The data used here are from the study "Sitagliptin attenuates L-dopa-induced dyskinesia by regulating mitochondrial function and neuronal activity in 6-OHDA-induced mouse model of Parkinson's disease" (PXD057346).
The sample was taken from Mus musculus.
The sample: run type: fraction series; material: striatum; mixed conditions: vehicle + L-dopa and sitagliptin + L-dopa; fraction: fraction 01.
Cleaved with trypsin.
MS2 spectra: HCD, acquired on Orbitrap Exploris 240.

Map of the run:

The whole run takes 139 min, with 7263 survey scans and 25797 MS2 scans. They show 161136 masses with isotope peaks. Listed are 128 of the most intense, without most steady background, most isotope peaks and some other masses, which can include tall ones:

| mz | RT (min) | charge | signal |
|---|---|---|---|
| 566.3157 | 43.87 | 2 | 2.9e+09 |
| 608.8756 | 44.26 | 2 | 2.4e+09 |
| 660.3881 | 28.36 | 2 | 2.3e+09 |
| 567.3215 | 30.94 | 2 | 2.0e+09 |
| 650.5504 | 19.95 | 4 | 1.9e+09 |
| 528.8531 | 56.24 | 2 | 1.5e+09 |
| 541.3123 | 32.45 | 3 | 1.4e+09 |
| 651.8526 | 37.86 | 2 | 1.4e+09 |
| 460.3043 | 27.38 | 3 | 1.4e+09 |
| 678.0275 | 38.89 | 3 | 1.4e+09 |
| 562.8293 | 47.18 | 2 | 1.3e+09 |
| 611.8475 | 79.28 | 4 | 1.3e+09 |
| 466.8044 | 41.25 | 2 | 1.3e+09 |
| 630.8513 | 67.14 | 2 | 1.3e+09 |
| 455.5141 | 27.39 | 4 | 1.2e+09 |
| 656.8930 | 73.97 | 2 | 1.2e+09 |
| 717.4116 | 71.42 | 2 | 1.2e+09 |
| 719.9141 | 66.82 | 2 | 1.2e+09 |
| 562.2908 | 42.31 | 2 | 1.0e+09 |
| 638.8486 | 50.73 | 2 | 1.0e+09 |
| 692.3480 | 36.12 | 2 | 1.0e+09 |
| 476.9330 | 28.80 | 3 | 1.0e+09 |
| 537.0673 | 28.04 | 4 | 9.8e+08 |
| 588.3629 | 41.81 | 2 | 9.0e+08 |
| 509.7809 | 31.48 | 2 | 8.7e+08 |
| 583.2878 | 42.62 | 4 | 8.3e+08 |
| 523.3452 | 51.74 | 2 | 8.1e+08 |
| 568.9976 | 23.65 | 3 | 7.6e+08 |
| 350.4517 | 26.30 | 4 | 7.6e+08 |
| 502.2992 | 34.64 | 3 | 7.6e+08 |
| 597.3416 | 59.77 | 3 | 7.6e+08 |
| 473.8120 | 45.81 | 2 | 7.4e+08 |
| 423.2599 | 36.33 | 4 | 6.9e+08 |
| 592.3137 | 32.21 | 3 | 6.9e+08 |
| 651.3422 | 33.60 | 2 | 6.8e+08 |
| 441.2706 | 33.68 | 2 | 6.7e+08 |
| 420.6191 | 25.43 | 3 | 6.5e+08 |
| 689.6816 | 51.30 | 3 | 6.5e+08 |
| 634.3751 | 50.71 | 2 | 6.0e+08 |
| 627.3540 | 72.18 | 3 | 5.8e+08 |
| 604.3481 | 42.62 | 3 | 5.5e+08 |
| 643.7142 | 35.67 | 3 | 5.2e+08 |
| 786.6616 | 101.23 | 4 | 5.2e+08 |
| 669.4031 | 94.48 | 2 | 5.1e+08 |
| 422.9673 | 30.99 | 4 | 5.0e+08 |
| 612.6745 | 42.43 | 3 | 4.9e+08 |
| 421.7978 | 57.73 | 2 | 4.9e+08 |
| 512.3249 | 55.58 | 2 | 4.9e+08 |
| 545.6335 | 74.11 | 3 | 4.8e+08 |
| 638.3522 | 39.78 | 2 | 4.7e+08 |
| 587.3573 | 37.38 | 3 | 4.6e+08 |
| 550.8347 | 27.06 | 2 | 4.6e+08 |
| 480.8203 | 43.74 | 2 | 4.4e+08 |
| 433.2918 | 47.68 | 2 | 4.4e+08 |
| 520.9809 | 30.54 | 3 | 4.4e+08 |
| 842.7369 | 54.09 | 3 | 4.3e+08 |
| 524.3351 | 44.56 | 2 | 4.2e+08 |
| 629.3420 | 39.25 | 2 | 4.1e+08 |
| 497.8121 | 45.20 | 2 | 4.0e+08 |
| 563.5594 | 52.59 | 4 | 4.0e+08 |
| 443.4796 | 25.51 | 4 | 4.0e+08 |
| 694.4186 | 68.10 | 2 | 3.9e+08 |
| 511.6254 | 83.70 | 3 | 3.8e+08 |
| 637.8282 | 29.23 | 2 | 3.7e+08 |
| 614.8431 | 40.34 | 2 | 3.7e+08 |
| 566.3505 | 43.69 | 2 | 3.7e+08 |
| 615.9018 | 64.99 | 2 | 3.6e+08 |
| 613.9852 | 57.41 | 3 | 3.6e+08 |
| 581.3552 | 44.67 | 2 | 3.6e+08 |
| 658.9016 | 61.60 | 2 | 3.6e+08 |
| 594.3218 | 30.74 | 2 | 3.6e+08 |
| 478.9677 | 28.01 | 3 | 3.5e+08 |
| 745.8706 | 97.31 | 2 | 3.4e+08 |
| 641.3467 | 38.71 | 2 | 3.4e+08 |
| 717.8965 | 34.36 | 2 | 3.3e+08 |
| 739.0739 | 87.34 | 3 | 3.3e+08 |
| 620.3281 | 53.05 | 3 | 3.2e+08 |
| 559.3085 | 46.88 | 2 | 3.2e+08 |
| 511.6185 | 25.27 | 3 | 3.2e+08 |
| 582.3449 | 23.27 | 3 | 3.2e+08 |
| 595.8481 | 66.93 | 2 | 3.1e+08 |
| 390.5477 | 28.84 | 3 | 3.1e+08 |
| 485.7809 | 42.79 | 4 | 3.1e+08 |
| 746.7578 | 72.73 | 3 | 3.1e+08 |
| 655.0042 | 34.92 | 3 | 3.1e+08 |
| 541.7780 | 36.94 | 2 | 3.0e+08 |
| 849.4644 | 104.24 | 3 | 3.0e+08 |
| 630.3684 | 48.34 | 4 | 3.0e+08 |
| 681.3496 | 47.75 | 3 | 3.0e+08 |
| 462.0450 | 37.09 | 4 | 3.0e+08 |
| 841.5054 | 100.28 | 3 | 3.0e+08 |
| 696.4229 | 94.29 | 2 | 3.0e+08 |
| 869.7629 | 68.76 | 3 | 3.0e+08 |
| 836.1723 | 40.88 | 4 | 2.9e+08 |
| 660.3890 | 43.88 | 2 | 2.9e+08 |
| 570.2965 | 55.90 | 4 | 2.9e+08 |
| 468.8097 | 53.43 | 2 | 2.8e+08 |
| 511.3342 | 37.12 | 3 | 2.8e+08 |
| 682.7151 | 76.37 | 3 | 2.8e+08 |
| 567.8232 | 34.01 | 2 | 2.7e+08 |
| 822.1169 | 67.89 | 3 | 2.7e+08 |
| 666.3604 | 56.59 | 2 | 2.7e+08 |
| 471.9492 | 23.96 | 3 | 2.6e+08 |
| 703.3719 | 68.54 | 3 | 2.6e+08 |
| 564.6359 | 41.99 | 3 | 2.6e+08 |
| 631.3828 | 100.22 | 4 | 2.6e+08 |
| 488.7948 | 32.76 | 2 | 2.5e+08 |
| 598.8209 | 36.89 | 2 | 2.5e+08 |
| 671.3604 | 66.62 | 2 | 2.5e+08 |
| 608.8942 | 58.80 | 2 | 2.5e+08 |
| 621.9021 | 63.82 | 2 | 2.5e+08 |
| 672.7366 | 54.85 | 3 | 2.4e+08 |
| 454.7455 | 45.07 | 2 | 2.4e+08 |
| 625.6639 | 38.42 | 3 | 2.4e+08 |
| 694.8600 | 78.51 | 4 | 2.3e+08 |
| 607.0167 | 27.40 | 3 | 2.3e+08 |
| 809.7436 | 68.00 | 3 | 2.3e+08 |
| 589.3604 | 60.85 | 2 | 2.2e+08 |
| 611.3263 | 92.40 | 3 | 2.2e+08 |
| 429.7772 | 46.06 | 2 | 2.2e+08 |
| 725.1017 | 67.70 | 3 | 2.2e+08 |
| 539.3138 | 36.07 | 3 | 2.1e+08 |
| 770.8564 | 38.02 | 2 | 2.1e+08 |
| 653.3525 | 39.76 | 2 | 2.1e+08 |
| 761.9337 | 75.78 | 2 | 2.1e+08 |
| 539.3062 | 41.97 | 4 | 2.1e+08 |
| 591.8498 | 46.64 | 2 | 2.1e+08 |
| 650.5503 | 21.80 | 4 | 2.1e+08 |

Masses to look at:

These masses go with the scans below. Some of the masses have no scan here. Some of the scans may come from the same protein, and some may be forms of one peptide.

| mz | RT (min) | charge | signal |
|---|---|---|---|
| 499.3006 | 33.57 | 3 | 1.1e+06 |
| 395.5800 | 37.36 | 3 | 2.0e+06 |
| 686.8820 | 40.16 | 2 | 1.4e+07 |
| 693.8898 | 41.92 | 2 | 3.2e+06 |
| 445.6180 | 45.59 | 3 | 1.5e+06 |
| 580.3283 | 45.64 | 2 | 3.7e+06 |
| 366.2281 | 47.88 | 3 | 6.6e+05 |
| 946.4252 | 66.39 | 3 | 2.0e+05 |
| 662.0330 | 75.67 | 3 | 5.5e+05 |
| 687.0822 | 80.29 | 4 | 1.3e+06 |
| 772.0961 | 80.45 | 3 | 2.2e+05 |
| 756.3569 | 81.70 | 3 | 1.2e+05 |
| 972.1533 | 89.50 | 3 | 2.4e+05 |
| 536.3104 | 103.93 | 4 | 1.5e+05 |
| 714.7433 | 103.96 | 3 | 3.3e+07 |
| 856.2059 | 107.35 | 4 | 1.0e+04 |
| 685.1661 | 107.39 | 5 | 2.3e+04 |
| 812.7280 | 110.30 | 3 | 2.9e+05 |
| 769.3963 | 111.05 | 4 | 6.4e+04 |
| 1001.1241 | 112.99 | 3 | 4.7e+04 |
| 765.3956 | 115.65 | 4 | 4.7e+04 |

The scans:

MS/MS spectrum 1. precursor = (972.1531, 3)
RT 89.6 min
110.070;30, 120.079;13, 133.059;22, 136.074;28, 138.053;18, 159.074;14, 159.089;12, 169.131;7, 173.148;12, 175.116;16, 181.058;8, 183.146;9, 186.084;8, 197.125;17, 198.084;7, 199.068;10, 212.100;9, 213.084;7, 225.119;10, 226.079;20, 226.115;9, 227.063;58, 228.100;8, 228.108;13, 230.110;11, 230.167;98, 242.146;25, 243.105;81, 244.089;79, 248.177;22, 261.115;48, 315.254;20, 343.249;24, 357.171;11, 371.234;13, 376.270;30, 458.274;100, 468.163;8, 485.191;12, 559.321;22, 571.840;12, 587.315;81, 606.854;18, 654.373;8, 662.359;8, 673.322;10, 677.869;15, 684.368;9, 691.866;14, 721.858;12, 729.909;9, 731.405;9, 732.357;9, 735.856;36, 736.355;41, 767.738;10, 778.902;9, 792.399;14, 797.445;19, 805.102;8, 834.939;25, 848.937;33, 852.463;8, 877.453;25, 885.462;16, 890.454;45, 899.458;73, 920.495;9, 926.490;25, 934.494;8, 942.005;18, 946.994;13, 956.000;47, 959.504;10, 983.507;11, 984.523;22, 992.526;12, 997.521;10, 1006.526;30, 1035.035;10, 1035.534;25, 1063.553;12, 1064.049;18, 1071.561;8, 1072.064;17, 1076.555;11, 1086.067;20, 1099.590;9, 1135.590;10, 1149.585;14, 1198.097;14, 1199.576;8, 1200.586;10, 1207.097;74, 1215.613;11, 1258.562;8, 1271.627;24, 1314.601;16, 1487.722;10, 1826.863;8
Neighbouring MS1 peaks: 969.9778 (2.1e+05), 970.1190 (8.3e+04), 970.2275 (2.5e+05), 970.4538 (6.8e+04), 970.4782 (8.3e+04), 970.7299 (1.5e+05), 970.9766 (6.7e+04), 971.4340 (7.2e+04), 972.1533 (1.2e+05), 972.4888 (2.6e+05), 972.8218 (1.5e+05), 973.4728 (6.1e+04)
Candidate: [+229.1629]-IDEPLEGSEDRIITITGTQDQIQN [99%]
From: Heterogeneous nuclear ribonucleoprotein K (Hnrnpk, P61979)
Marked peaks: [(458.274, "b2"), (230.167, "tag ion"), (243.105, "y2-H2O"), (587.315, "b3"), (244.089, "y2-NH3"), (1207.097, "b20++"), (899.458, "b14++"), (261.115, "y2"), (956.000, "b15++"), (890.454, "b14-H2O++"), (736.355, "b11++ iso1"), (735.856, "b11++"), (848.937, "b13++"), (1006.526, "b16++"), (242.146, "internal-QI"), (1035.534, "b17++ iso1"), (926.490, "b6"), (343.249, "b1"), (133.059, "y1"), (559.321, "a3"), (315.254, "a1"), (797.445, "b5"), (1314.601, "b10"), (159.074, "internal-TG"), (792.399, "b12++"), (1149.585, "b19++"), (1198.097, "b20-H2O++"), (946.994, "b15-H2O++"), (1076.555, "b18-H2O++"), (230.110, "internal-TQ"), (983.507, "b7"), (357.171, "y3-NH3"), (1035.035, "b17++"), (997.521, "b16-H2O++"), (1200.586, "b9 iso1"), (684.368, "b4"), (212.100, "internal-TQ-H2O"), (1199.576, "b9")]

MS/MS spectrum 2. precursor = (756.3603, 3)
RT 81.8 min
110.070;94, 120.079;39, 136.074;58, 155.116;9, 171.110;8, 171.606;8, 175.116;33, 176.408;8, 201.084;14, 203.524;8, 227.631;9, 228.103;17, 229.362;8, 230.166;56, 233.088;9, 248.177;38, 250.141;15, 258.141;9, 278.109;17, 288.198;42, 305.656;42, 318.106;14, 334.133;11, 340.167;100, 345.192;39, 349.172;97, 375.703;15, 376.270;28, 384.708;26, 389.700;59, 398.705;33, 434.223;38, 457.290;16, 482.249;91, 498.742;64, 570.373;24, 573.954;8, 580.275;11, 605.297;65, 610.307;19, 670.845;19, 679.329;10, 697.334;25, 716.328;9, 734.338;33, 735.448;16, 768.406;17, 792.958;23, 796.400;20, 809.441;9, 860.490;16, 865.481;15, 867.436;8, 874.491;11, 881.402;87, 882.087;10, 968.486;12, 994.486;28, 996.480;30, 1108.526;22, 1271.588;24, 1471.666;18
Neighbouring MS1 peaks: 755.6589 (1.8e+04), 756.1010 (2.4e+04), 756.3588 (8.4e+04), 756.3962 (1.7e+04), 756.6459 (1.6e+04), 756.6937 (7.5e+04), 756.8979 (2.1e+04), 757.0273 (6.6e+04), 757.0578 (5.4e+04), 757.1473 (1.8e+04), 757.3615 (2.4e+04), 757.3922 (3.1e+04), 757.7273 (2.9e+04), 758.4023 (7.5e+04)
Candidate: unknown

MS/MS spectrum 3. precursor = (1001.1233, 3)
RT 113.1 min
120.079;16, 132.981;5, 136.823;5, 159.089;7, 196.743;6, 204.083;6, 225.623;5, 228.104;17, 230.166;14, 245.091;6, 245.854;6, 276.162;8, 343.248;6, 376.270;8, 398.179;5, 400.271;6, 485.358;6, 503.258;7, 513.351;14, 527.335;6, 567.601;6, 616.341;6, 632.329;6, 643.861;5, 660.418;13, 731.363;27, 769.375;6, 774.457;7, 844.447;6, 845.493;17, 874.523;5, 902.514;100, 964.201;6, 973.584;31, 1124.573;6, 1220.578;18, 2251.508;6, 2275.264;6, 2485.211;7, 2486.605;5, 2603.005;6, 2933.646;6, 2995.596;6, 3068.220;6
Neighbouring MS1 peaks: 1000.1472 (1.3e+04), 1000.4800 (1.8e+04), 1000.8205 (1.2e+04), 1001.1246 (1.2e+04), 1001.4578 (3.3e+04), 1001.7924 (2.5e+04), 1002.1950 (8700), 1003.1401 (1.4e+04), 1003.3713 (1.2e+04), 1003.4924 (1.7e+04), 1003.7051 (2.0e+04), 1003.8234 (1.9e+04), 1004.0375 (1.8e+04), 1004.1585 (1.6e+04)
Candidate: [+229.1629]-DSALDLFNDPM[+15.9949]WNQQWYLQDTR [90%]
From: Neuroendocrine convertase 1 (Pcsk1, P63239)
Marked peaks: [(731.363, "b5"), (1220.578, "b9"), (120.079, "Imm-F"), (230.166, "tag ion"), (276.162, "y2"), (503.258, "b3"), (159.089, "Imm-W"), (616.341, "b4"), (844.447, "b6"), (632.329, "y5")]

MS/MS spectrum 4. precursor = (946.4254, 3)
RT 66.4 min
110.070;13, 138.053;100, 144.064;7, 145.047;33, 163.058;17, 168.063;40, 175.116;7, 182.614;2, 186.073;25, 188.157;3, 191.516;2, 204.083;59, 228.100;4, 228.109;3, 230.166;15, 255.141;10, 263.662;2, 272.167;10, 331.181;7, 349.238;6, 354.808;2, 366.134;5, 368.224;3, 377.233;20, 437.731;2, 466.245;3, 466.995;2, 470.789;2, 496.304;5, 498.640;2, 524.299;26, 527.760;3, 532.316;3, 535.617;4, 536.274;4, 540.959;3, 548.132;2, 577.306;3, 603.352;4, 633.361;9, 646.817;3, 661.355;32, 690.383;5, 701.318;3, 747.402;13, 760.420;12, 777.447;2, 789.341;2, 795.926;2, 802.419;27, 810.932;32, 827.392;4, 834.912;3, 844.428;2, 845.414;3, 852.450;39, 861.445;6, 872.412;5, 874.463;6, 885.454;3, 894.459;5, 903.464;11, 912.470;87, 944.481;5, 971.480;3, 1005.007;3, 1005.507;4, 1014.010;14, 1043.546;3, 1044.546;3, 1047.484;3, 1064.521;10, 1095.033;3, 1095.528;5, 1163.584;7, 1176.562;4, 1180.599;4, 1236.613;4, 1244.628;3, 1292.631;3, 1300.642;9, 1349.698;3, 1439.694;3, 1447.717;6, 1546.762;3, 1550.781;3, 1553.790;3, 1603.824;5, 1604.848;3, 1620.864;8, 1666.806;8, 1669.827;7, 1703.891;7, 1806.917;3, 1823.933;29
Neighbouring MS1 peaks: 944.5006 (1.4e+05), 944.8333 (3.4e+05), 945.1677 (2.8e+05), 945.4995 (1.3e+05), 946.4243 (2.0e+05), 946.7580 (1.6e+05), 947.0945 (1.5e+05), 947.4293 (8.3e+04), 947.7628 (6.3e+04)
Candidate: [+229.1629]-FFHVNGSAFLPR with an N-glycan of about 1216 Da, composition not settled [90%]
From: BTB/POZ domain-containing protein 17 (Btbd17, Q9DB72)
Marked peaks: [(138.053, "oxonium HexNAc fragment"), (912.470, "Y1++"), (204.083, "oxonium HexNAc"), (168.063, "oxonium HexNAc-2H2O"), (810.932, "Y0++"), (661.355, "b3"), (1823.933, "Y1"), (524.299, "b2"), (186.073, "oxonium HexNAc-H2O"), (377.233, "b1"), (230.166, "tag ion"), (1014.010, "Y2++"), (110.070, "Imm-H"), (747.402, "y7"), (760.420, "b4"), (255.141, "y2-NH3"), (272.167, "y2"), (633.361, "a3"), (1620.864, "Y0"), (175.116, "y1"), (144.064, "oxonium HexNAc fragment"), (331.181, "b3++"), (349.238, "a1"), (874.463, "b5"), (861.445, "y8"), (366.134, "oxonium HexHexNAc"), (496.304, "a2"), (690.383, "y6"), (1095.528, "Y3++ iso1"), (603.352, "y5"), (1236.613, "b9"), (536.274, "b8-H2O++"), (532.316, "y4"), (1349.698, "b10"), (368.224, "y3-NH3"), (1095.033, "Y3++"), (540.959, "Y0+++"), (466.245, "b6++")]

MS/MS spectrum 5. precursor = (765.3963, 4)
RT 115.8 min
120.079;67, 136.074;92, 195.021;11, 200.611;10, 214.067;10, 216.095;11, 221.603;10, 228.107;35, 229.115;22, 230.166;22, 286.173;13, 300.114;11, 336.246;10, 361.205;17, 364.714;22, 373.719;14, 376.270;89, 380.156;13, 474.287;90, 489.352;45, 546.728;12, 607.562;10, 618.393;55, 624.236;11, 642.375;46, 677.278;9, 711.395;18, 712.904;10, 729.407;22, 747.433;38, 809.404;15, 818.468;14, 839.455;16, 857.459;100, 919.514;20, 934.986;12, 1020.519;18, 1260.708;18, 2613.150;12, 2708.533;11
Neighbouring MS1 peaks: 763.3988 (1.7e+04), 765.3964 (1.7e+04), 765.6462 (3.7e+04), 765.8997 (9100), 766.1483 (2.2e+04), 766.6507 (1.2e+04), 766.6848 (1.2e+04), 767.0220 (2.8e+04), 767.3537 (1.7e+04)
Candidate: [+229.1629]-MIPASQYFSAGETSVVELTAEELK[+229.1629] [99%]
From: Mitochondrial 10-formyltetrahydrofolate dehydrogenase (Aldh1l2, Q8K009)
Marked peaks: [(857.459, "b6"), (136.074, "Imm-Y"), (474.287, "b2"), (376.270, "y1"), (120.079, "Imm-F"), (618.393, "y3"), (642.375, "b4"), (489.352, "y2"), (747.433, "y4"), (229.115, "internal-VE"), (729.407, "b5"), (230.166, "tag ion"), (919.514, "y6"), (1260.708, "y9"), (711.395, "b5-H2O"), (1020.519, "b7"), (361.205, "b1"), (839.455, "b6-H2O"), (818.468, "y5"), (286.173, "internal-SVV"), (216.095, "internal-SQ")]

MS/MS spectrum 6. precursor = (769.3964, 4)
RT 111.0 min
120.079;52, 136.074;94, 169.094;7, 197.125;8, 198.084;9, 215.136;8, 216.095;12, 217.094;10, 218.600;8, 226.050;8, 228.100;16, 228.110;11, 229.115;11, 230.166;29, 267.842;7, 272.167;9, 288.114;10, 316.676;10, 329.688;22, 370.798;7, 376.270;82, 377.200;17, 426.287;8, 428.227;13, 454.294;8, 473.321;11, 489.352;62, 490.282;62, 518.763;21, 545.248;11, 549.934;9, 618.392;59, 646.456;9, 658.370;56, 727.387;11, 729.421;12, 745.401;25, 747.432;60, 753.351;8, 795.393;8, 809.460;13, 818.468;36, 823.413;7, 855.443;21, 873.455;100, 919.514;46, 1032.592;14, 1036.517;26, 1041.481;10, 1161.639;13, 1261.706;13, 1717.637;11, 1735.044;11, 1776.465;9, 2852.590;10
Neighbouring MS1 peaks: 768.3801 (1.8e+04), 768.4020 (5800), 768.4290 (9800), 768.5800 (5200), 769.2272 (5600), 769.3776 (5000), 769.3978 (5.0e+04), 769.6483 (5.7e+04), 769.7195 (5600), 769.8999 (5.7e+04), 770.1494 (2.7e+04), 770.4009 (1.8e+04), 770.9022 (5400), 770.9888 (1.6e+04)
Against scan 5, the neutral mass is about 16.00 Da heavier. Shared peaks include that scan's y1, y2, y3, y4, y5 and y6. Moved by the same mass: that scan's b1 to 377.200, b2 to 490.282, b4 to 658.370, b5 to 745.401, b6 to 873.455.
Candidate: [+229.1629]-M[+15.9949]IPASQYFSAGETSVVELTAEELK[+229.1629] [99%]
From: Mitochondrial 10-formyltetrahydrofolate dehydrogenase (Aldh1l2, Q8K009)
Marked peaks: [(873.455, "b6"), (136.074, "Imm-Y"), (376.270, "y1"), (489.352, "y2"), (490.282, "b2"), (747.432, "y4"), (618.392, "y3"), (658.370, "b4"), (120.079, "Imm-F"), (919.514, "y6"), (818.468, "y5"), (230.166, "tag ion"), (1036.517, "b7"), (745.401, "b5"), (855.443, "b6-H2O"), (377.200, "b1"), (1032.592, "y7"), (809.460, "b6-CH4SO"), (1161.639, "y8"), (729.421, "y4-H2O"), (216.095, "internal-SQ"), (229.115, "internal-VE"), (727.387, "b5-H2O"), (288.114, "internal-GET"), (198.084, "internal-SQ-H2O"), (215.136, "internal-LT"), (426.287, "b2-CH4SO"), (197.125, "internal-LT-H2O"), (169.094, "internal-PA")]

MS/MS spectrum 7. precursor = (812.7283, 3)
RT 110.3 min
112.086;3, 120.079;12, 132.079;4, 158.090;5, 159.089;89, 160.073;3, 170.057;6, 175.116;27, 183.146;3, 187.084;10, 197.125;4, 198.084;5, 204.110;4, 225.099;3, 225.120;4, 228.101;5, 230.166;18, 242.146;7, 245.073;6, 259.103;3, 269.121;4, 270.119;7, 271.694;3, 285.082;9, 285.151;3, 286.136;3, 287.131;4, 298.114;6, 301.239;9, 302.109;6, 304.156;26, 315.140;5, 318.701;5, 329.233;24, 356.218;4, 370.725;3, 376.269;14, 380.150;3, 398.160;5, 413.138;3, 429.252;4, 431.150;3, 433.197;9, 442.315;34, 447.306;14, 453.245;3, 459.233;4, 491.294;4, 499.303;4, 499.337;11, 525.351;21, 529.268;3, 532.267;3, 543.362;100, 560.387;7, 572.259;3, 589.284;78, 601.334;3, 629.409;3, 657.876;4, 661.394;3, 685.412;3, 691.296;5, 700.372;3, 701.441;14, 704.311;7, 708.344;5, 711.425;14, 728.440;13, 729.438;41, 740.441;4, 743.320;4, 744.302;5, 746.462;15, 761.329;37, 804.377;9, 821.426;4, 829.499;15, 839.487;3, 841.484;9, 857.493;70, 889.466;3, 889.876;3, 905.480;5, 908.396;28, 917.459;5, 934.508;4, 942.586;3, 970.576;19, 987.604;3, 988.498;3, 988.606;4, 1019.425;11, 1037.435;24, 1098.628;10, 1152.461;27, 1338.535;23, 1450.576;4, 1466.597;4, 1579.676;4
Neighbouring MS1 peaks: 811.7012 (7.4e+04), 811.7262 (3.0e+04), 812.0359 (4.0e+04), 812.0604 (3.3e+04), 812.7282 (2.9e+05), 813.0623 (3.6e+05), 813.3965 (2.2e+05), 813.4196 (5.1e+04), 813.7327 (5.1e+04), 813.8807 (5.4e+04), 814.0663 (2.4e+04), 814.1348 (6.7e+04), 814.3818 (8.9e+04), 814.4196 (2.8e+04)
Candidate: [+229.1629]-VLTWQLQWDEFGDGVEER [99%]
From: FHF complex subunit HOOK-interacting protein 1B (Fhip1b, Q3U2I3)
Marked peaks: [(543.362, "b3"), (159.089, "Imm-W"), (589.284, "y5"), (857.493, "b5"), (729.438, "b4"), (761.329, "y7"), (442.315, "b2"), (908.396, "y8"), (175.116, "y1"), (1152.461, "y10"), (304.156, "y2"), (329.233, "b1"), (1037.435, "y9"), (1338.535, "y11"), (525.351, "b3-H2O"), (970.576, "b6"), (230.166, "tag ion"), (829.499, "a5"), (711.425, "b4-H2O"), (701.441, "a4"), (120.079, "Imm-F"), (1019.425, "y9-H2O"), (1098.628, "b7"), (301.239, "a1"), (433.197, "y3"), (242.146, "internal-QL"), (704.311, "y6"), (245.073, "internal-DE"), (302.109, "internal-WD"), (158.090, "y1-NH3"), (744.302, "y7-NH3"), (315.140, "internal-WQ"), (1466.597, "y12"), (1579.676, "y13"), (743.320, "y7-H2O"), (287.131, "y2-NH3"), (286.136, "internal-GVE"), (431.150, "internal-WDE"), (942.586, "a6"), (839.487, "b5-H2O"), (572.259, "y5-NH3"), (413.138, "internal-WDE-H2O"), (532.267, "y4"), (529.268, "internal-LTWQ"), (112.086, "Imm-R-NH3")]

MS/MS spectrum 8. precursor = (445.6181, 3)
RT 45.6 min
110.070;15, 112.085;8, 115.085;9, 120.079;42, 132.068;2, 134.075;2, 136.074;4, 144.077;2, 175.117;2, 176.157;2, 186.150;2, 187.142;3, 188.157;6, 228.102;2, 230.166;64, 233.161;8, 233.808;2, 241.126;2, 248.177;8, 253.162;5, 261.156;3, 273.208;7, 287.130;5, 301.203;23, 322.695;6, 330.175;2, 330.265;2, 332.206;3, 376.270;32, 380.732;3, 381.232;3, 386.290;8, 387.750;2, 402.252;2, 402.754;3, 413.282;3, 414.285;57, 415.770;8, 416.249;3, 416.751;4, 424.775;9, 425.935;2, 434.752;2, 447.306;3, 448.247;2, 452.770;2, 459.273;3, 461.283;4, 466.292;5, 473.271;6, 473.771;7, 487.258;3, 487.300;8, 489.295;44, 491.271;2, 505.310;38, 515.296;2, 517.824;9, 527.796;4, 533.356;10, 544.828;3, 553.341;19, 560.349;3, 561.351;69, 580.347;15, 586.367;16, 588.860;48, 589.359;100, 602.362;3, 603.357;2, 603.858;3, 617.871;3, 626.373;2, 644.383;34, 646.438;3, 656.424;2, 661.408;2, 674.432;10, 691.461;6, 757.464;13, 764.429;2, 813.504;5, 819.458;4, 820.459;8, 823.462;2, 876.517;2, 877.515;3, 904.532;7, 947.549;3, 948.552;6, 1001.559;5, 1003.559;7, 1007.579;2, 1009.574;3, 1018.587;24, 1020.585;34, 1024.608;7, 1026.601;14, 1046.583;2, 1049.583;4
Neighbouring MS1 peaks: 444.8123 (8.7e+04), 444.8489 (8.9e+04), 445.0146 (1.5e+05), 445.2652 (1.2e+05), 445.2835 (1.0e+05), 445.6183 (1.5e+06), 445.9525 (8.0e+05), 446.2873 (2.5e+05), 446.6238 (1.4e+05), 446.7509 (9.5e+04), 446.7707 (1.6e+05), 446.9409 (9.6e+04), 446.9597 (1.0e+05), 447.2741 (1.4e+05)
Candidate: [+229.1629]-ALFIREK[+229.1629] [99%]
From: AMP deaminase 2 (Ampd2, Q9DBT5)
Marked peaks: [(561.351, "b3"), (230.166, "tag ion"), (414.285, "b2"), (120.079, "Imm-F"), (505.310, "y2"), (644.383, "y3-NH3"), (376.270, "y1"), (301.203, "b1"), (757.464, "y4-NH3"), (674.432, "b4"), (533.356, "a3"), (517.824, "y6++"), (386.290, "a2"), (487.300, "y2-H2O"), (112.085, "Imm-R-NH3"), (415.770, "b5++"), (273.208, "a1"), (904.532, "y5-NH3"), (322.695, "y3-NH3++"), (813.504, "b5-NH3"), (253.162, "y2++"), (461.283, "y5++"), (646.438, "a4"), (656.424, "b4-H2O"), (387.750, "y4++"), (661.408, "y3"), (452.770, "y5-NH3++")]

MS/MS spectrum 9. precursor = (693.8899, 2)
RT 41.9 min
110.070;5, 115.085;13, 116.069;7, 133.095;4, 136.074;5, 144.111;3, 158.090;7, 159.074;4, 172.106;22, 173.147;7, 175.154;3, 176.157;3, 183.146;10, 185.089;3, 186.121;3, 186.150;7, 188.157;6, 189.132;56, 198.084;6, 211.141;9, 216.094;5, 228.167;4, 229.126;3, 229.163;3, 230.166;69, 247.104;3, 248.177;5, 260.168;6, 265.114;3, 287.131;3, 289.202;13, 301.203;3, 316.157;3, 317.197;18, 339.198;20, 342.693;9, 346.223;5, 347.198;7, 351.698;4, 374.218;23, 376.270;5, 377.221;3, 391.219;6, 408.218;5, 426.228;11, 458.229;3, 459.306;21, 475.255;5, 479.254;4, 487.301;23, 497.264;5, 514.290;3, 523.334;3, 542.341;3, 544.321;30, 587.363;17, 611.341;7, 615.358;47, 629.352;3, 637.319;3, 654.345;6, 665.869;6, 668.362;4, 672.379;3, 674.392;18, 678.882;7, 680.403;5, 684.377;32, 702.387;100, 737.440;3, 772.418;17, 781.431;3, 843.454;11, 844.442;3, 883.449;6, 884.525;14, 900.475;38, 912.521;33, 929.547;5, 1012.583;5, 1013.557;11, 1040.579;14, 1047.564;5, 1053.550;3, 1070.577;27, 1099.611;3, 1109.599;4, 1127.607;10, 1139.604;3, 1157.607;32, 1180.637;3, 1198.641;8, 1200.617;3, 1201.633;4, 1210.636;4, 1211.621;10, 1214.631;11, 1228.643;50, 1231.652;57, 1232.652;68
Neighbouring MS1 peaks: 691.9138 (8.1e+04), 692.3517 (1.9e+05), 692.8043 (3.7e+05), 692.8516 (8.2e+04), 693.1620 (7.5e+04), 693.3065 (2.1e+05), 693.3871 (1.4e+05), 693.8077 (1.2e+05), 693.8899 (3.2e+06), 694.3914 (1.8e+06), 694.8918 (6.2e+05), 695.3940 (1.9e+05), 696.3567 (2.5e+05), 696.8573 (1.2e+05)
Candidate: [+229.1629]-SGLGASPLQSAR[+14.0157] [90%]
From: AMP deaminase 2 (Ampd2, Q9DBT5)
Marked peaks: [(702.387, "b6"), (230.166, "tag ion"), (189.132, "y1"), (615.358, "b5"), (900.475, "y9"), (912.521, "b8"), (684.377, "b6-H2O"), (544.321, "b4"), (1070.577, "y11"), (487.301, "b3"), (374.218, "b2"), (172.106, "y1-NH3"), (459.306, "a3"), (339.198, "internal-PLQ"), (317.197, "b1"), (674.392, "a6"), (587.363, "a5"), (772.418, "y7"), (884.525, "a8"), (1040.579, "b9"), (289.202, "a1"), (426.228, "internal-SPLQ"), (1013.557, "y10"), (843.454, "y8"), (183.146, "internal-PL-CO"), (1127.607, "b10"), (211.141, "internal-PL"), (1198.641, "b11"), (347.198, "y3"), (198.084, "internal-QS-H2O"), (883.449, "y9-NH3"), (260.168, "y2"), (1012.583, "a9"), (216.094, "internal-QS"), (346.223, "a2"), (497.264, "internal-PLQSA"), (475.255, "y4"), (159.074, "internal-AS"), (668.362, "y6-NH3"), (1109.599, "b10-H2O"), (1053.550, "y11-NH3"), (458.229, "y4-NH3"), (1099.611, "a10"), (1180.637, "b11-H2O"), (185.089, "internal-SP"), (781.431, "b7-H2O"), (287.131, "internal-QSA")]

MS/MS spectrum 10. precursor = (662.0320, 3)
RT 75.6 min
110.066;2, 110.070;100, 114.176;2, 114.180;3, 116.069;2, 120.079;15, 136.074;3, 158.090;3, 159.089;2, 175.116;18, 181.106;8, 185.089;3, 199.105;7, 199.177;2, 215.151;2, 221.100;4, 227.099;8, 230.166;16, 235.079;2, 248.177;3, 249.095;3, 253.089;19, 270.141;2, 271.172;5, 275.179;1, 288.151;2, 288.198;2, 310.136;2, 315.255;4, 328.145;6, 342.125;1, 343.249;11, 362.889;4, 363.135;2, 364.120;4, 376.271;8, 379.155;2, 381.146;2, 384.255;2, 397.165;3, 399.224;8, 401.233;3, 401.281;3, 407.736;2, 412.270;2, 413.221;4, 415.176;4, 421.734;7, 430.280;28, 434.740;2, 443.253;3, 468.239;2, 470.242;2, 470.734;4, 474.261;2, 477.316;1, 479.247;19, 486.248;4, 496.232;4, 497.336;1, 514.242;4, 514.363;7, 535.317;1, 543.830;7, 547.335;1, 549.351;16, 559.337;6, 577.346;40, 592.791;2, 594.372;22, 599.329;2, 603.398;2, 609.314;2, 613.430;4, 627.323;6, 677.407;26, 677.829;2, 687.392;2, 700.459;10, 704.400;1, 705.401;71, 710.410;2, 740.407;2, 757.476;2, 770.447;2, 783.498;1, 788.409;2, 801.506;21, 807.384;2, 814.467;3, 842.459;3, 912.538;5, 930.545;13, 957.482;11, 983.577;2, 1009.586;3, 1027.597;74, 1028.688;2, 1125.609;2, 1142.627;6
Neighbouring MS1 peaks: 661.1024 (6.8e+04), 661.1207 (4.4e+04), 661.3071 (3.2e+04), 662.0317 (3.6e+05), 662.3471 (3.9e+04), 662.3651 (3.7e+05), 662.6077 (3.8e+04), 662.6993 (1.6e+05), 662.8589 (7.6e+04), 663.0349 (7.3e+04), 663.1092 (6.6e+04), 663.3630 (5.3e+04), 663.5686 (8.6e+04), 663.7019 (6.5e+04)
Candidate: [+229.1629]-LSFQHDPETSVLILR [99%]
From: Neutral alpha-glucosidase AB (Ganab, Q8BHN3)
Marked peaks: [(110.070, "Imm-H"), (1027.597, "y9"), (705.401, "b4"), (577.346, "b3"), (430.280, "b2"), (677.407, "a4"), (801.506, "y7"), (479.247, "b6++"), (253.089, "internal-HD"), (175.116, "y1"), (230.166, "tag ion"), (549.351, "a3"), (120.079, "Imm-F"), (930.545, "y8"), (343.249, "b1"), (957.482, "b6"), (700.459, "y6"), (227.099, "internal-PE"), (421.734, "b5++"), (514.363, "y4"), (199.105, "internal-PE-CO"), (328.145, "internal-PET"), (627.323, "internal-PETSVL"), (1142.627, "y10"), (559.337, "b3-H2O"), (271.172, "y2-NH3"), (912.538, "y8-H2O"), (470.734, "b6-NH3++"), (514.242, "internal-PETSV"), (613.430, "y5"), (315.255, "a1"), (415.176, "internal-PETS"), (413.221, "b5-NH3++"), (401.281, "y3"), (401.233, "internal-TSVL"), (1009.586, "y9-H2O"), (842.459, "b5"), (158.090, "y1-NH3"), (814.467, "a5"), (381.146, "internal-QHD"), (384.255, "y3-NH3"), (288.198, "y2"), (412.270, "b2-H2O"), (288.151, "internal-TSV"), (270.141, "internal-TSV-H2O"), (310.136, "internal-PET-H2O"), (687.392, "b4-H2O"), (470.242, "b6-H2O++"), (783.498, "y7-H2O"), (342.125, "internal-DPE"), (497.336, "y4-NH3")]

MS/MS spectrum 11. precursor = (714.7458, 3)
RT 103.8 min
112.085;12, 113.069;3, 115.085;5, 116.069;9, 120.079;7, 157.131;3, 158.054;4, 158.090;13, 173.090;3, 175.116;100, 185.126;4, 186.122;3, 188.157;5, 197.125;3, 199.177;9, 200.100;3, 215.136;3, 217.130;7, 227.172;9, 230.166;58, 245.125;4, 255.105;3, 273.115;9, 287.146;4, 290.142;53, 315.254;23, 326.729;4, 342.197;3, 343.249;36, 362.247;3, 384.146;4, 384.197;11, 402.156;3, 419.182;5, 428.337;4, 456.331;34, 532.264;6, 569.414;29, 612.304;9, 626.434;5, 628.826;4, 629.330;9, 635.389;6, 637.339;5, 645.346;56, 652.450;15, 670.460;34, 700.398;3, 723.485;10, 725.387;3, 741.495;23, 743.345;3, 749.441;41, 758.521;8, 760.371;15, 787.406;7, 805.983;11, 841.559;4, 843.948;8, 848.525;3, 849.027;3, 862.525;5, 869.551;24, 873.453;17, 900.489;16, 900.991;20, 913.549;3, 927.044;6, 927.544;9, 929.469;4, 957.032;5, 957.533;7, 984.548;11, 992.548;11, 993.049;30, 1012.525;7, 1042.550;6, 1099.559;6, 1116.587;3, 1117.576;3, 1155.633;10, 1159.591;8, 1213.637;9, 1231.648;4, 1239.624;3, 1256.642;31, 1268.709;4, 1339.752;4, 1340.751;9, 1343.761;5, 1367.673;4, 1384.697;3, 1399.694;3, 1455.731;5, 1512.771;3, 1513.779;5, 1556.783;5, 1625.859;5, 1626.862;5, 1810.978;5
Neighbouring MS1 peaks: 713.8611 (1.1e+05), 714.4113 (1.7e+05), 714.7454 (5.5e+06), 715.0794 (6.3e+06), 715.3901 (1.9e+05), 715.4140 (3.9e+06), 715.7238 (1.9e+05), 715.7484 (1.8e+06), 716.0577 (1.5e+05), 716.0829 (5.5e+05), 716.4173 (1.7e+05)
Candidate: [+229.1629]-IILTAQPFRLDLLEDR [99%]
From: Neutral alpha-glucosidase AB (Ganab, Q8BHN3)
Marked peaks: [(175.116, "y1"), (230.166, "tag ion"), (645.346, "y5"), (290.142, "y2"), (749.441, "b11++"), (343.249, "b1"), (670.460, "b4"), (456.331, "b2"), (1256.642, "y10-NH3"), (569.414, "b3"), (869.551, "b6"), (315.254, "a1"), (741.495, "b5"), (900.991, "y15++ iso1"), (873.453, "y7"), (900.489, "y15++"), (652.450, "b4-H2O"), (760.371, "y6"), (158.090, "y1-NH3"), (112.085, "Imm-R-NH3"), (984.548, "b15++"), (805.983, "b12++"), (723.485, "b5-H2O"), (629.330, "internal-PFRLD"), (227.172, "internal-IL"), (273.115, "y2-NH3"), (199.177, "internal-IL-CO"), (927.544, "b14++ iso1"), (843.948, "y14++"), (1159.591, "y9-NH3"), (1012.525, "y8-NH3"), (217.130, "internal-PF-CO"), (120.079, "Imm-F"), (787.406, "y13++"), (927.044, "b14++"), (532.264, "y4"), (635.389, "b9++"), (637.339, "y10++"), (862.525, "b13++"), (1556.783, "y13-NH3"), (1455.731, "y12-NH3"), (419.182, "y3"), (841.559, "a6"), (628.826, "y10-NH3++"), (428.337, "a2"), (245.125, "internal-PF"), (173.090, "internal-TA"), (200.100, "internal-AQ"), (402.156, "y3-NH3"), (215.136, "internal-LT"), (743.345, "y6-NH3"), (197.125, "internal-LT-H2O"), (342.197, "internal-LDL"), (1384.697, "y11-NH3")]

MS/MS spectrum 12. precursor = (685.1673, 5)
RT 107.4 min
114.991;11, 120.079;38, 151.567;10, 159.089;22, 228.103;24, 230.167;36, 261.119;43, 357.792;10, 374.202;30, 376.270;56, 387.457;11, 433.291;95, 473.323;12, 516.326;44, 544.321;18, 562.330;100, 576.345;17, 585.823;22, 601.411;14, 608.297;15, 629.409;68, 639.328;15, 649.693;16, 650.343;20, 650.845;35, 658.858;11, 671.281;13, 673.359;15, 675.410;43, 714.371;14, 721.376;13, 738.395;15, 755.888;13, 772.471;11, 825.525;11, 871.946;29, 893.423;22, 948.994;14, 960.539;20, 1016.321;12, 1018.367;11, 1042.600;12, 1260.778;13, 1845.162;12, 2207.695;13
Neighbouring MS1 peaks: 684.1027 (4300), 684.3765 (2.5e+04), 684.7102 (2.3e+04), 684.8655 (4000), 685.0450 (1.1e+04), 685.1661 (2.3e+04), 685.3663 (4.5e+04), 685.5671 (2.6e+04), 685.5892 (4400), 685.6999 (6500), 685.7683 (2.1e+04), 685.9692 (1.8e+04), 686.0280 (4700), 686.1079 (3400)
Candidate: TGK[+229.1629]IPVTDEEQTNVPYIYAIGDILEGK[+229.1629] [90%]
From: Thioredoxin reductase 1, cytoplasmic (Txnrd1, Q9JMH6)
Marked peaks: [(562.330, "y3"), (433.291, "y2"), (629.409, "b4"), (376.270, "y1"), (516.326, "b3"), (261.119, "internal-PY"), (675.410, "y4"), (230.167, "tag ion"), (374.202, "internal-PYI"), (585.823, "b9++"), (960.539, "y7"), (650.343, "b10++"), (544.321, "y3-H2O"), (608.297, "internal-PYIYA"), (601.411, "a4"), (714.371, "b11++"), (671.281, "internal-PVTDEE"), (721.376, "internal-PYIYAI"), (755.888, "b12-H2O++"), (825.525, "b6")]

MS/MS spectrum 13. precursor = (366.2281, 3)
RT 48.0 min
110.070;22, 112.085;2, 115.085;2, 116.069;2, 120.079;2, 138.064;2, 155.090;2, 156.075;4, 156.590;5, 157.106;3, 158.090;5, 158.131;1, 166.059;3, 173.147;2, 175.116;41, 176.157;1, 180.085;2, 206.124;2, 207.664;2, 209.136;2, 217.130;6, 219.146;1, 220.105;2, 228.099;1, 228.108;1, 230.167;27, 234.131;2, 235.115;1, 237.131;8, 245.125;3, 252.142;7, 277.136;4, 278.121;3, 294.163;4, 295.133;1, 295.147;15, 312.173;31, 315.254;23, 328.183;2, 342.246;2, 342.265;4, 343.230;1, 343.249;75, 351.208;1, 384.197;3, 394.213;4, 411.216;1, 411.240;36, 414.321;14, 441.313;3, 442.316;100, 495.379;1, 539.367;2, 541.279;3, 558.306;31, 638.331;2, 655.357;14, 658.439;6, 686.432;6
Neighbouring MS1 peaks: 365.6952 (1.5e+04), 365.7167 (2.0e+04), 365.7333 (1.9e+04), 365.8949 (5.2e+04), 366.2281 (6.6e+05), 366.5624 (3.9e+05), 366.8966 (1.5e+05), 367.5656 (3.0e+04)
Candidate: [+229.1629]-LVPFVHR [99%]
From: FHF complex subunit HOOK-interacting protein 1B (Fhip1b, Q3U2I3)
Marked peaks: [(442.316, "b2"), (343.249, "b1"), (175.116, "y1"), (411.240, "y3"), (558.306, "y4"), (312.173, "y2"), (230.167, "tag ion"), (315.254, "a1"), (110.070, "Imm-H"), (295.147, "y2-NH3"), (655.357, "y5"), (414.321, "a2"), (237.131, "internal-VH"), (217.130, "internal-PF-CO"), (686.432, "b4"), (658.439, "a4"), (158.090, "y1-NH3"), (156.590, "y2++"), (394.213, "y3-NH3"), (294.163, "y2-H2O"), (245.125, "internal-PF"), (384.197, "internal-FVH"), (157.106, "y1-H2O"), (541.279, "y4-NH3"), (206.124, "y3++"), (539.367, "b3"), (120.079, "Imm-F"), (112.085, "Imm-R-NH3"), (638.331, "y5-NH3"), (328.183, "y5++"), (209.136, "internal-VH-CO")]

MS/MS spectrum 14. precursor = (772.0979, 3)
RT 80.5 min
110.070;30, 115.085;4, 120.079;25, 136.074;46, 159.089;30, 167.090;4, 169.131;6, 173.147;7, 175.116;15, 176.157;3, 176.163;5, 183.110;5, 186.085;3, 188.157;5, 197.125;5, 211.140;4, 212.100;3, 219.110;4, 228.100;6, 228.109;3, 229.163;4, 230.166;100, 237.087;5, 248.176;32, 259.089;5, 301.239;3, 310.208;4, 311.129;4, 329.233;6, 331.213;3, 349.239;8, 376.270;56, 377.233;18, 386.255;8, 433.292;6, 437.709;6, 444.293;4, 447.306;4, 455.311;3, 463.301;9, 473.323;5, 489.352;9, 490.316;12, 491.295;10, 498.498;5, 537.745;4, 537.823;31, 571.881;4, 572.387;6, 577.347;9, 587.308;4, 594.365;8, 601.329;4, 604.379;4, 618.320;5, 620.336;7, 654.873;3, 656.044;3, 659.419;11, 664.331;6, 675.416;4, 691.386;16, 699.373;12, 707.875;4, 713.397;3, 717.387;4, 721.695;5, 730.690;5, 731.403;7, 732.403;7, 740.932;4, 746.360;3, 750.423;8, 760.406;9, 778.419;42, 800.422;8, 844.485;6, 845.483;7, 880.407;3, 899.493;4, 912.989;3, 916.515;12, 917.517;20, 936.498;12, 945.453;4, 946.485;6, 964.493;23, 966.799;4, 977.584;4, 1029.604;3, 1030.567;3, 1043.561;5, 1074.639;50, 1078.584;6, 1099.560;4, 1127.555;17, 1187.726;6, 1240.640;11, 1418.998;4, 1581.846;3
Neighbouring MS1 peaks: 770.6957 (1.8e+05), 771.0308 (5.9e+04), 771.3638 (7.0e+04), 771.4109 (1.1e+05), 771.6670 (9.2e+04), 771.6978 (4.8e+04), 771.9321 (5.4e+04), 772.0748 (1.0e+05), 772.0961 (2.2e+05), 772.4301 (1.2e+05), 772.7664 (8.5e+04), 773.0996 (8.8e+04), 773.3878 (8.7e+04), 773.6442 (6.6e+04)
Candidate: [+229.1629]-FLSNSWYIPK[+229.1629]EDK[+229.1629] [99%]
From: F-box only protein 30 (Fbxo30, Q8BJL1)
Marked peaks: [(230.166, "tag ion"), (376.270, "y1"), (1074.639, "y5"), (136.074, "Imm-Y"), (778.419, "b5"), (537.823, "y5++"), (159.089, "Imm-W"), (120.079, "Imm-F"), (964.493, "b6"), (377.233, "b1"), (1127.555, "b7"), (691.386, "b4"), (699.373, "internal-PK[+229.1629]ED"), (936.498, "a6"), (490.316, "b2"), (1240.640, "b8"), (491.295, "y2"), (760.406, "b5-H2O"), (577.347, "b3"), (594.365, "y6++"), (349.239, "a1"), (750.423, "a5"), (620.336, "y3"), (1187.726, "y6"), (946.485, "b6-H2O"), (1099.560, "a7"), (211.140, "internal-IP"), (977.584, "y4"), (455.311, "internal-PK[+229.1629]"), (912.989, "y11++")]

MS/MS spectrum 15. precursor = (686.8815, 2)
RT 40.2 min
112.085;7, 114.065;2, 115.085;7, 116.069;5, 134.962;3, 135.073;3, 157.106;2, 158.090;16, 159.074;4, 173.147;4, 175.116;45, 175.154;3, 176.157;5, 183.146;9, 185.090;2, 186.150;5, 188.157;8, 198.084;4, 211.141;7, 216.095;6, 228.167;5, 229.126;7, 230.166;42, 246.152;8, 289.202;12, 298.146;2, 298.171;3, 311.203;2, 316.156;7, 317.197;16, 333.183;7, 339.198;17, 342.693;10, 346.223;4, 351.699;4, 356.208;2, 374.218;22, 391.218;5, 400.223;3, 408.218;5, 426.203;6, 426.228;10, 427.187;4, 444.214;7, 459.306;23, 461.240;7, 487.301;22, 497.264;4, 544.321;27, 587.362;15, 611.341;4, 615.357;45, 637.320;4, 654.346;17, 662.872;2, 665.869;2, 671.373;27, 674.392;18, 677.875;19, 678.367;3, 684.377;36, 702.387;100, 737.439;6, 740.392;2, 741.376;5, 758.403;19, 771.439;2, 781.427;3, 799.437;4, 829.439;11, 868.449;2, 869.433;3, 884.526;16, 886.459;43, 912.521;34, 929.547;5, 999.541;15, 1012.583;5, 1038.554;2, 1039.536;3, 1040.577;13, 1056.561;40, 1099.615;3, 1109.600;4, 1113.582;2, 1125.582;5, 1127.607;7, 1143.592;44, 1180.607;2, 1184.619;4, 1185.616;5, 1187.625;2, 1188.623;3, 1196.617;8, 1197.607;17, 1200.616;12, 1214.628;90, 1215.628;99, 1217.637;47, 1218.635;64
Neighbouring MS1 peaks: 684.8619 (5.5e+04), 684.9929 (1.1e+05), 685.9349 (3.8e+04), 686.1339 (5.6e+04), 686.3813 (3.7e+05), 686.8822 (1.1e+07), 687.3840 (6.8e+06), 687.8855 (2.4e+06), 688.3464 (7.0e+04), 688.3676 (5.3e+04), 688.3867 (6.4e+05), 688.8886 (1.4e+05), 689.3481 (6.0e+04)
Against scan 9, the neutral mass is about 14.02 Da lighter. The peaks in common include that scan's b2, b3, b4, b5, b6, b8, b9 and b10. Moved by the same mass: scan 9's y1 to 175.116, y2 to 246.152, y3 to 333.183, y4 to 461.240, y7 to 758.403.
Candidate: [+229.1629]-SGLGASPLQSAR [99%]
From: AMP deaminase 2 (Ampd2, Q9DBT5)
Marked peaks: [(702.387, "b6"), (175.116, "y1"), (615.357, "b5"), (886.459, "y9"), (230.166, "tag ion"), (1056.561, "y11"), (684.377, "b6-H2O"), (912.521, "b8"), (671.373, "y6"), (544.321, "b4"), (459.306, "a3"), (487.301, "b3"), (374.218, "b2"), (677.875, "precursor-H2O++"), (758.403, "y7"), (674.392, "a6"), (339.198, "internal-PLQ"), (654.346, "y6-NH3"), (884.526, "a8"), (317.197, "b1"), (158.090, "y1-NH3"), (587.362, "a5"), (999.541, "y10"), (1040.577, "b9"), (289.202, "a1"), (829.439, "y8"), (426.228, "internal-SPLQ"), (183.146, "internal-PL-CO"), (246.152, "y2"), (211.141, "internal-PL"), (333.183, "y3"), (229.126, "y2-NH3"), (1127.607, "b10"), (461.240, "y4"), (316.156, "y3-NH3"), (444.214, "y4-NH3"), (112.085, "Imm-R-NH3"), (216.095, "internal-QS"), (1012.583, "a9"), (741.376, "y7-NH3"), (198.084, "internal-QS-H2O"), (159.074, "internal-AS"), (346.223, "a2"), (799.437, "b7"), (497.264, "internal-PLQSA"), (1109.600, "b10-H2O"), (869.433, "y9-NH3"), (781.427, "b7-H2O"), (1099.615, "a10"), (678.367, "precursor-NH3++"), (1039.536, "y11-NH3"), (298.171, "internal-SPL"), (868.449, "y9-H2O"), (740.392, "y7-H2O"), (356.208, "b2-H2O"), (1038.554, "y11-H2O"), (157.106, "y1-H2O"), (771.439, "a7"), (185.090, "internal-SP")]

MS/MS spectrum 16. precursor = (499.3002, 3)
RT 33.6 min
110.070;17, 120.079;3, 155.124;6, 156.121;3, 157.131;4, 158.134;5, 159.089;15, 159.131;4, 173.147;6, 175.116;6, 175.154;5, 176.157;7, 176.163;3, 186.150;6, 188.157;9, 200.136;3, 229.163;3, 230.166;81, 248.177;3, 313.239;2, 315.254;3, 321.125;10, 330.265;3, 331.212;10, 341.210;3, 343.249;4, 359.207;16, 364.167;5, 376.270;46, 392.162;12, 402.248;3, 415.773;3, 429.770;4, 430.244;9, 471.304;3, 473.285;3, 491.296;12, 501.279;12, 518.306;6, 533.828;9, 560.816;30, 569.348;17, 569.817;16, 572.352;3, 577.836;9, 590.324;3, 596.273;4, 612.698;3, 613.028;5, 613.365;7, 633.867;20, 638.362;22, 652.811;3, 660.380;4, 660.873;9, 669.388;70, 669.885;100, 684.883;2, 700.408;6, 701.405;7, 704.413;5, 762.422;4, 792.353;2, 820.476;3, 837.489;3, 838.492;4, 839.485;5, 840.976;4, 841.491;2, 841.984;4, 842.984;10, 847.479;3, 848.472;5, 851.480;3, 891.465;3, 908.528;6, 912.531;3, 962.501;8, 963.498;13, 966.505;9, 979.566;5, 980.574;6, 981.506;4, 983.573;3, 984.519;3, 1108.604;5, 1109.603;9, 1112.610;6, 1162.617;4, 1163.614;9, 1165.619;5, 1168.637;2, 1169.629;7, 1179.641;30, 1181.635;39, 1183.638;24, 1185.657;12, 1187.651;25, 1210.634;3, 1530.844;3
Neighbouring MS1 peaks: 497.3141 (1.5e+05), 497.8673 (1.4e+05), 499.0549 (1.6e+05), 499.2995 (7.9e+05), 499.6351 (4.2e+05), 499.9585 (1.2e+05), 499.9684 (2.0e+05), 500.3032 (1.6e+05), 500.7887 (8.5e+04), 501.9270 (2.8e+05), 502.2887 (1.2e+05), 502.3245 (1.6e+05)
Candidate: [+229.1629]-EAAK[+229.1629]FDK[+229.1629] [99%]
From: Thioredoxin reductase 1, cytoplasmic (Txnrd1, Q9JMH6)
Marked peaks: [(230.166, "tag ion"), (376.270, "y1"), (560.816, "b6++"), (638.362, "y3"), (569.348, "y6++"), (359.207, "b1"), (501.279, "b3"), (491.296, "y2"), (331.212, "a1"), (430.244, "b2"), (533.828, "y5++"), (429.770, "b4++"), (120.079, "Imm-F"), (473.285, "a3"), (402.248, "a2")]

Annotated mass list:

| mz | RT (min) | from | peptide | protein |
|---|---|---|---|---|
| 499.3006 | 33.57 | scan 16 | [+229.1629]-EAAK[+229.1629]FDK[+229.1629] | Txnrd1 |
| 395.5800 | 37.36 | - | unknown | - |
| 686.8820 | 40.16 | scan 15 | [+229.1629]-SGLGASPLQSAR | Ampd2 |
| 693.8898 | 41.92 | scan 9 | [+229.1629]-SGLGASPLQSAR[+14.0157] | Ampd2 |
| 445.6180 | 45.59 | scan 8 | [+229.1629]-ALFIREK[+229.1629] | Ampd2 |
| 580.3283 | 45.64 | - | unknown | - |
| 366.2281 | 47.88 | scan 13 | [+229.1629]-LVPFVHR | Fhip1b |
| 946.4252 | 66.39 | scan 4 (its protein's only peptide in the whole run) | [+229.1629]-FFHVNGSAFLPR, glycosylated (about 1216 Da of glycan, composition uncertain) | Btbd17 (rests on one peptide) |
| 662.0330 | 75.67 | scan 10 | [+229.1629]-LSFQHDPETSVLILR | Ganab |
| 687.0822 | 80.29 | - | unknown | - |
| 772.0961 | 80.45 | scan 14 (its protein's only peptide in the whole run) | [+229.1629]-FLSNSWYIPK[+229.1629]EDK[+229.1629] | Fbxo30 (rests on one peptide) |
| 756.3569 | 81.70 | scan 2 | unknown | - |
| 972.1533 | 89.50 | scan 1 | [+229.1629]-IDEPLEGSEDRIITITGTQDQIQN | Hnrnpk |
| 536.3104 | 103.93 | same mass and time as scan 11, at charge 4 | [+229.1629]-IILTAQPFRLDLLEDR | Ganab |
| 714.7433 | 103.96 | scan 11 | [+229.1629]-IILTAQPFRLDLLEDR | Ganab |
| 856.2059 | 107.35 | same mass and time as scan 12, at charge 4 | TGK[+229.1629]IPVTDEEQTNVPYIYAIGDILEGK[+229.1629] | Txnrd1 |
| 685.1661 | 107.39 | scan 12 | TGK[+229.1629]IPVTDEEQTNVPYIYAIGDILEGK[+229.1629] | Txnrd1 |
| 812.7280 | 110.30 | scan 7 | [+229.1629]-VLTWQLQWDEFGDGVEER | Fhip1b |
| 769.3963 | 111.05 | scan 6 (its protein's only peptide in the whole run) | [+229.1629]-M[+15.9949]IPASQYFSAGETSVVELTAEELK[+229.1629] | Aldh1l2 (rests on one peptide) |
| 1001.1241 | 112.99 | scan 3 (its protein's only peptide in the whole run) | [+229.1629]-DSALDLFNDPM[+15.9949]WNQQWYLQDTR | Pcsk1 (rests on one peptide) |
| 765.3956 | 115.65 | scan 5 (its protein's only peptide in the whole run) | [+229.1629]-MIPASQYFSAGETSVVELTAEELK[+229.1629] | Aldh1l2 (rests on one peptide) |

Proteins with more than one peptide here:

- Scans 7 and 13: 2 peptides of FHF complex subunit HOOK-interacting protein 1B (Fhip1b, Q3U2I3). These scans cover residues 109-126 and 216-222 of its 975 residues.
- Scans 8, 9 and 15: 2 peptides of AMP deaminase 2 (Ampd2, Q9DBT5). These scans cover residues 33-44 and 193-199 of its 824 residues.
- Scans 10 and 11: 2 peptides of Neutral alpha-glucosidase AB (Ganab, Q8BHN3). These scans cover residues 149-164 and 915-929 of its 944 residues.
- Scans 12 and 16: 2 peptides of Thioredoxin reductase 1, cytoplasmic (Txnrd1, Q9JMH6). These scans cover residues 144-150 and 427-453 of its 613 residues.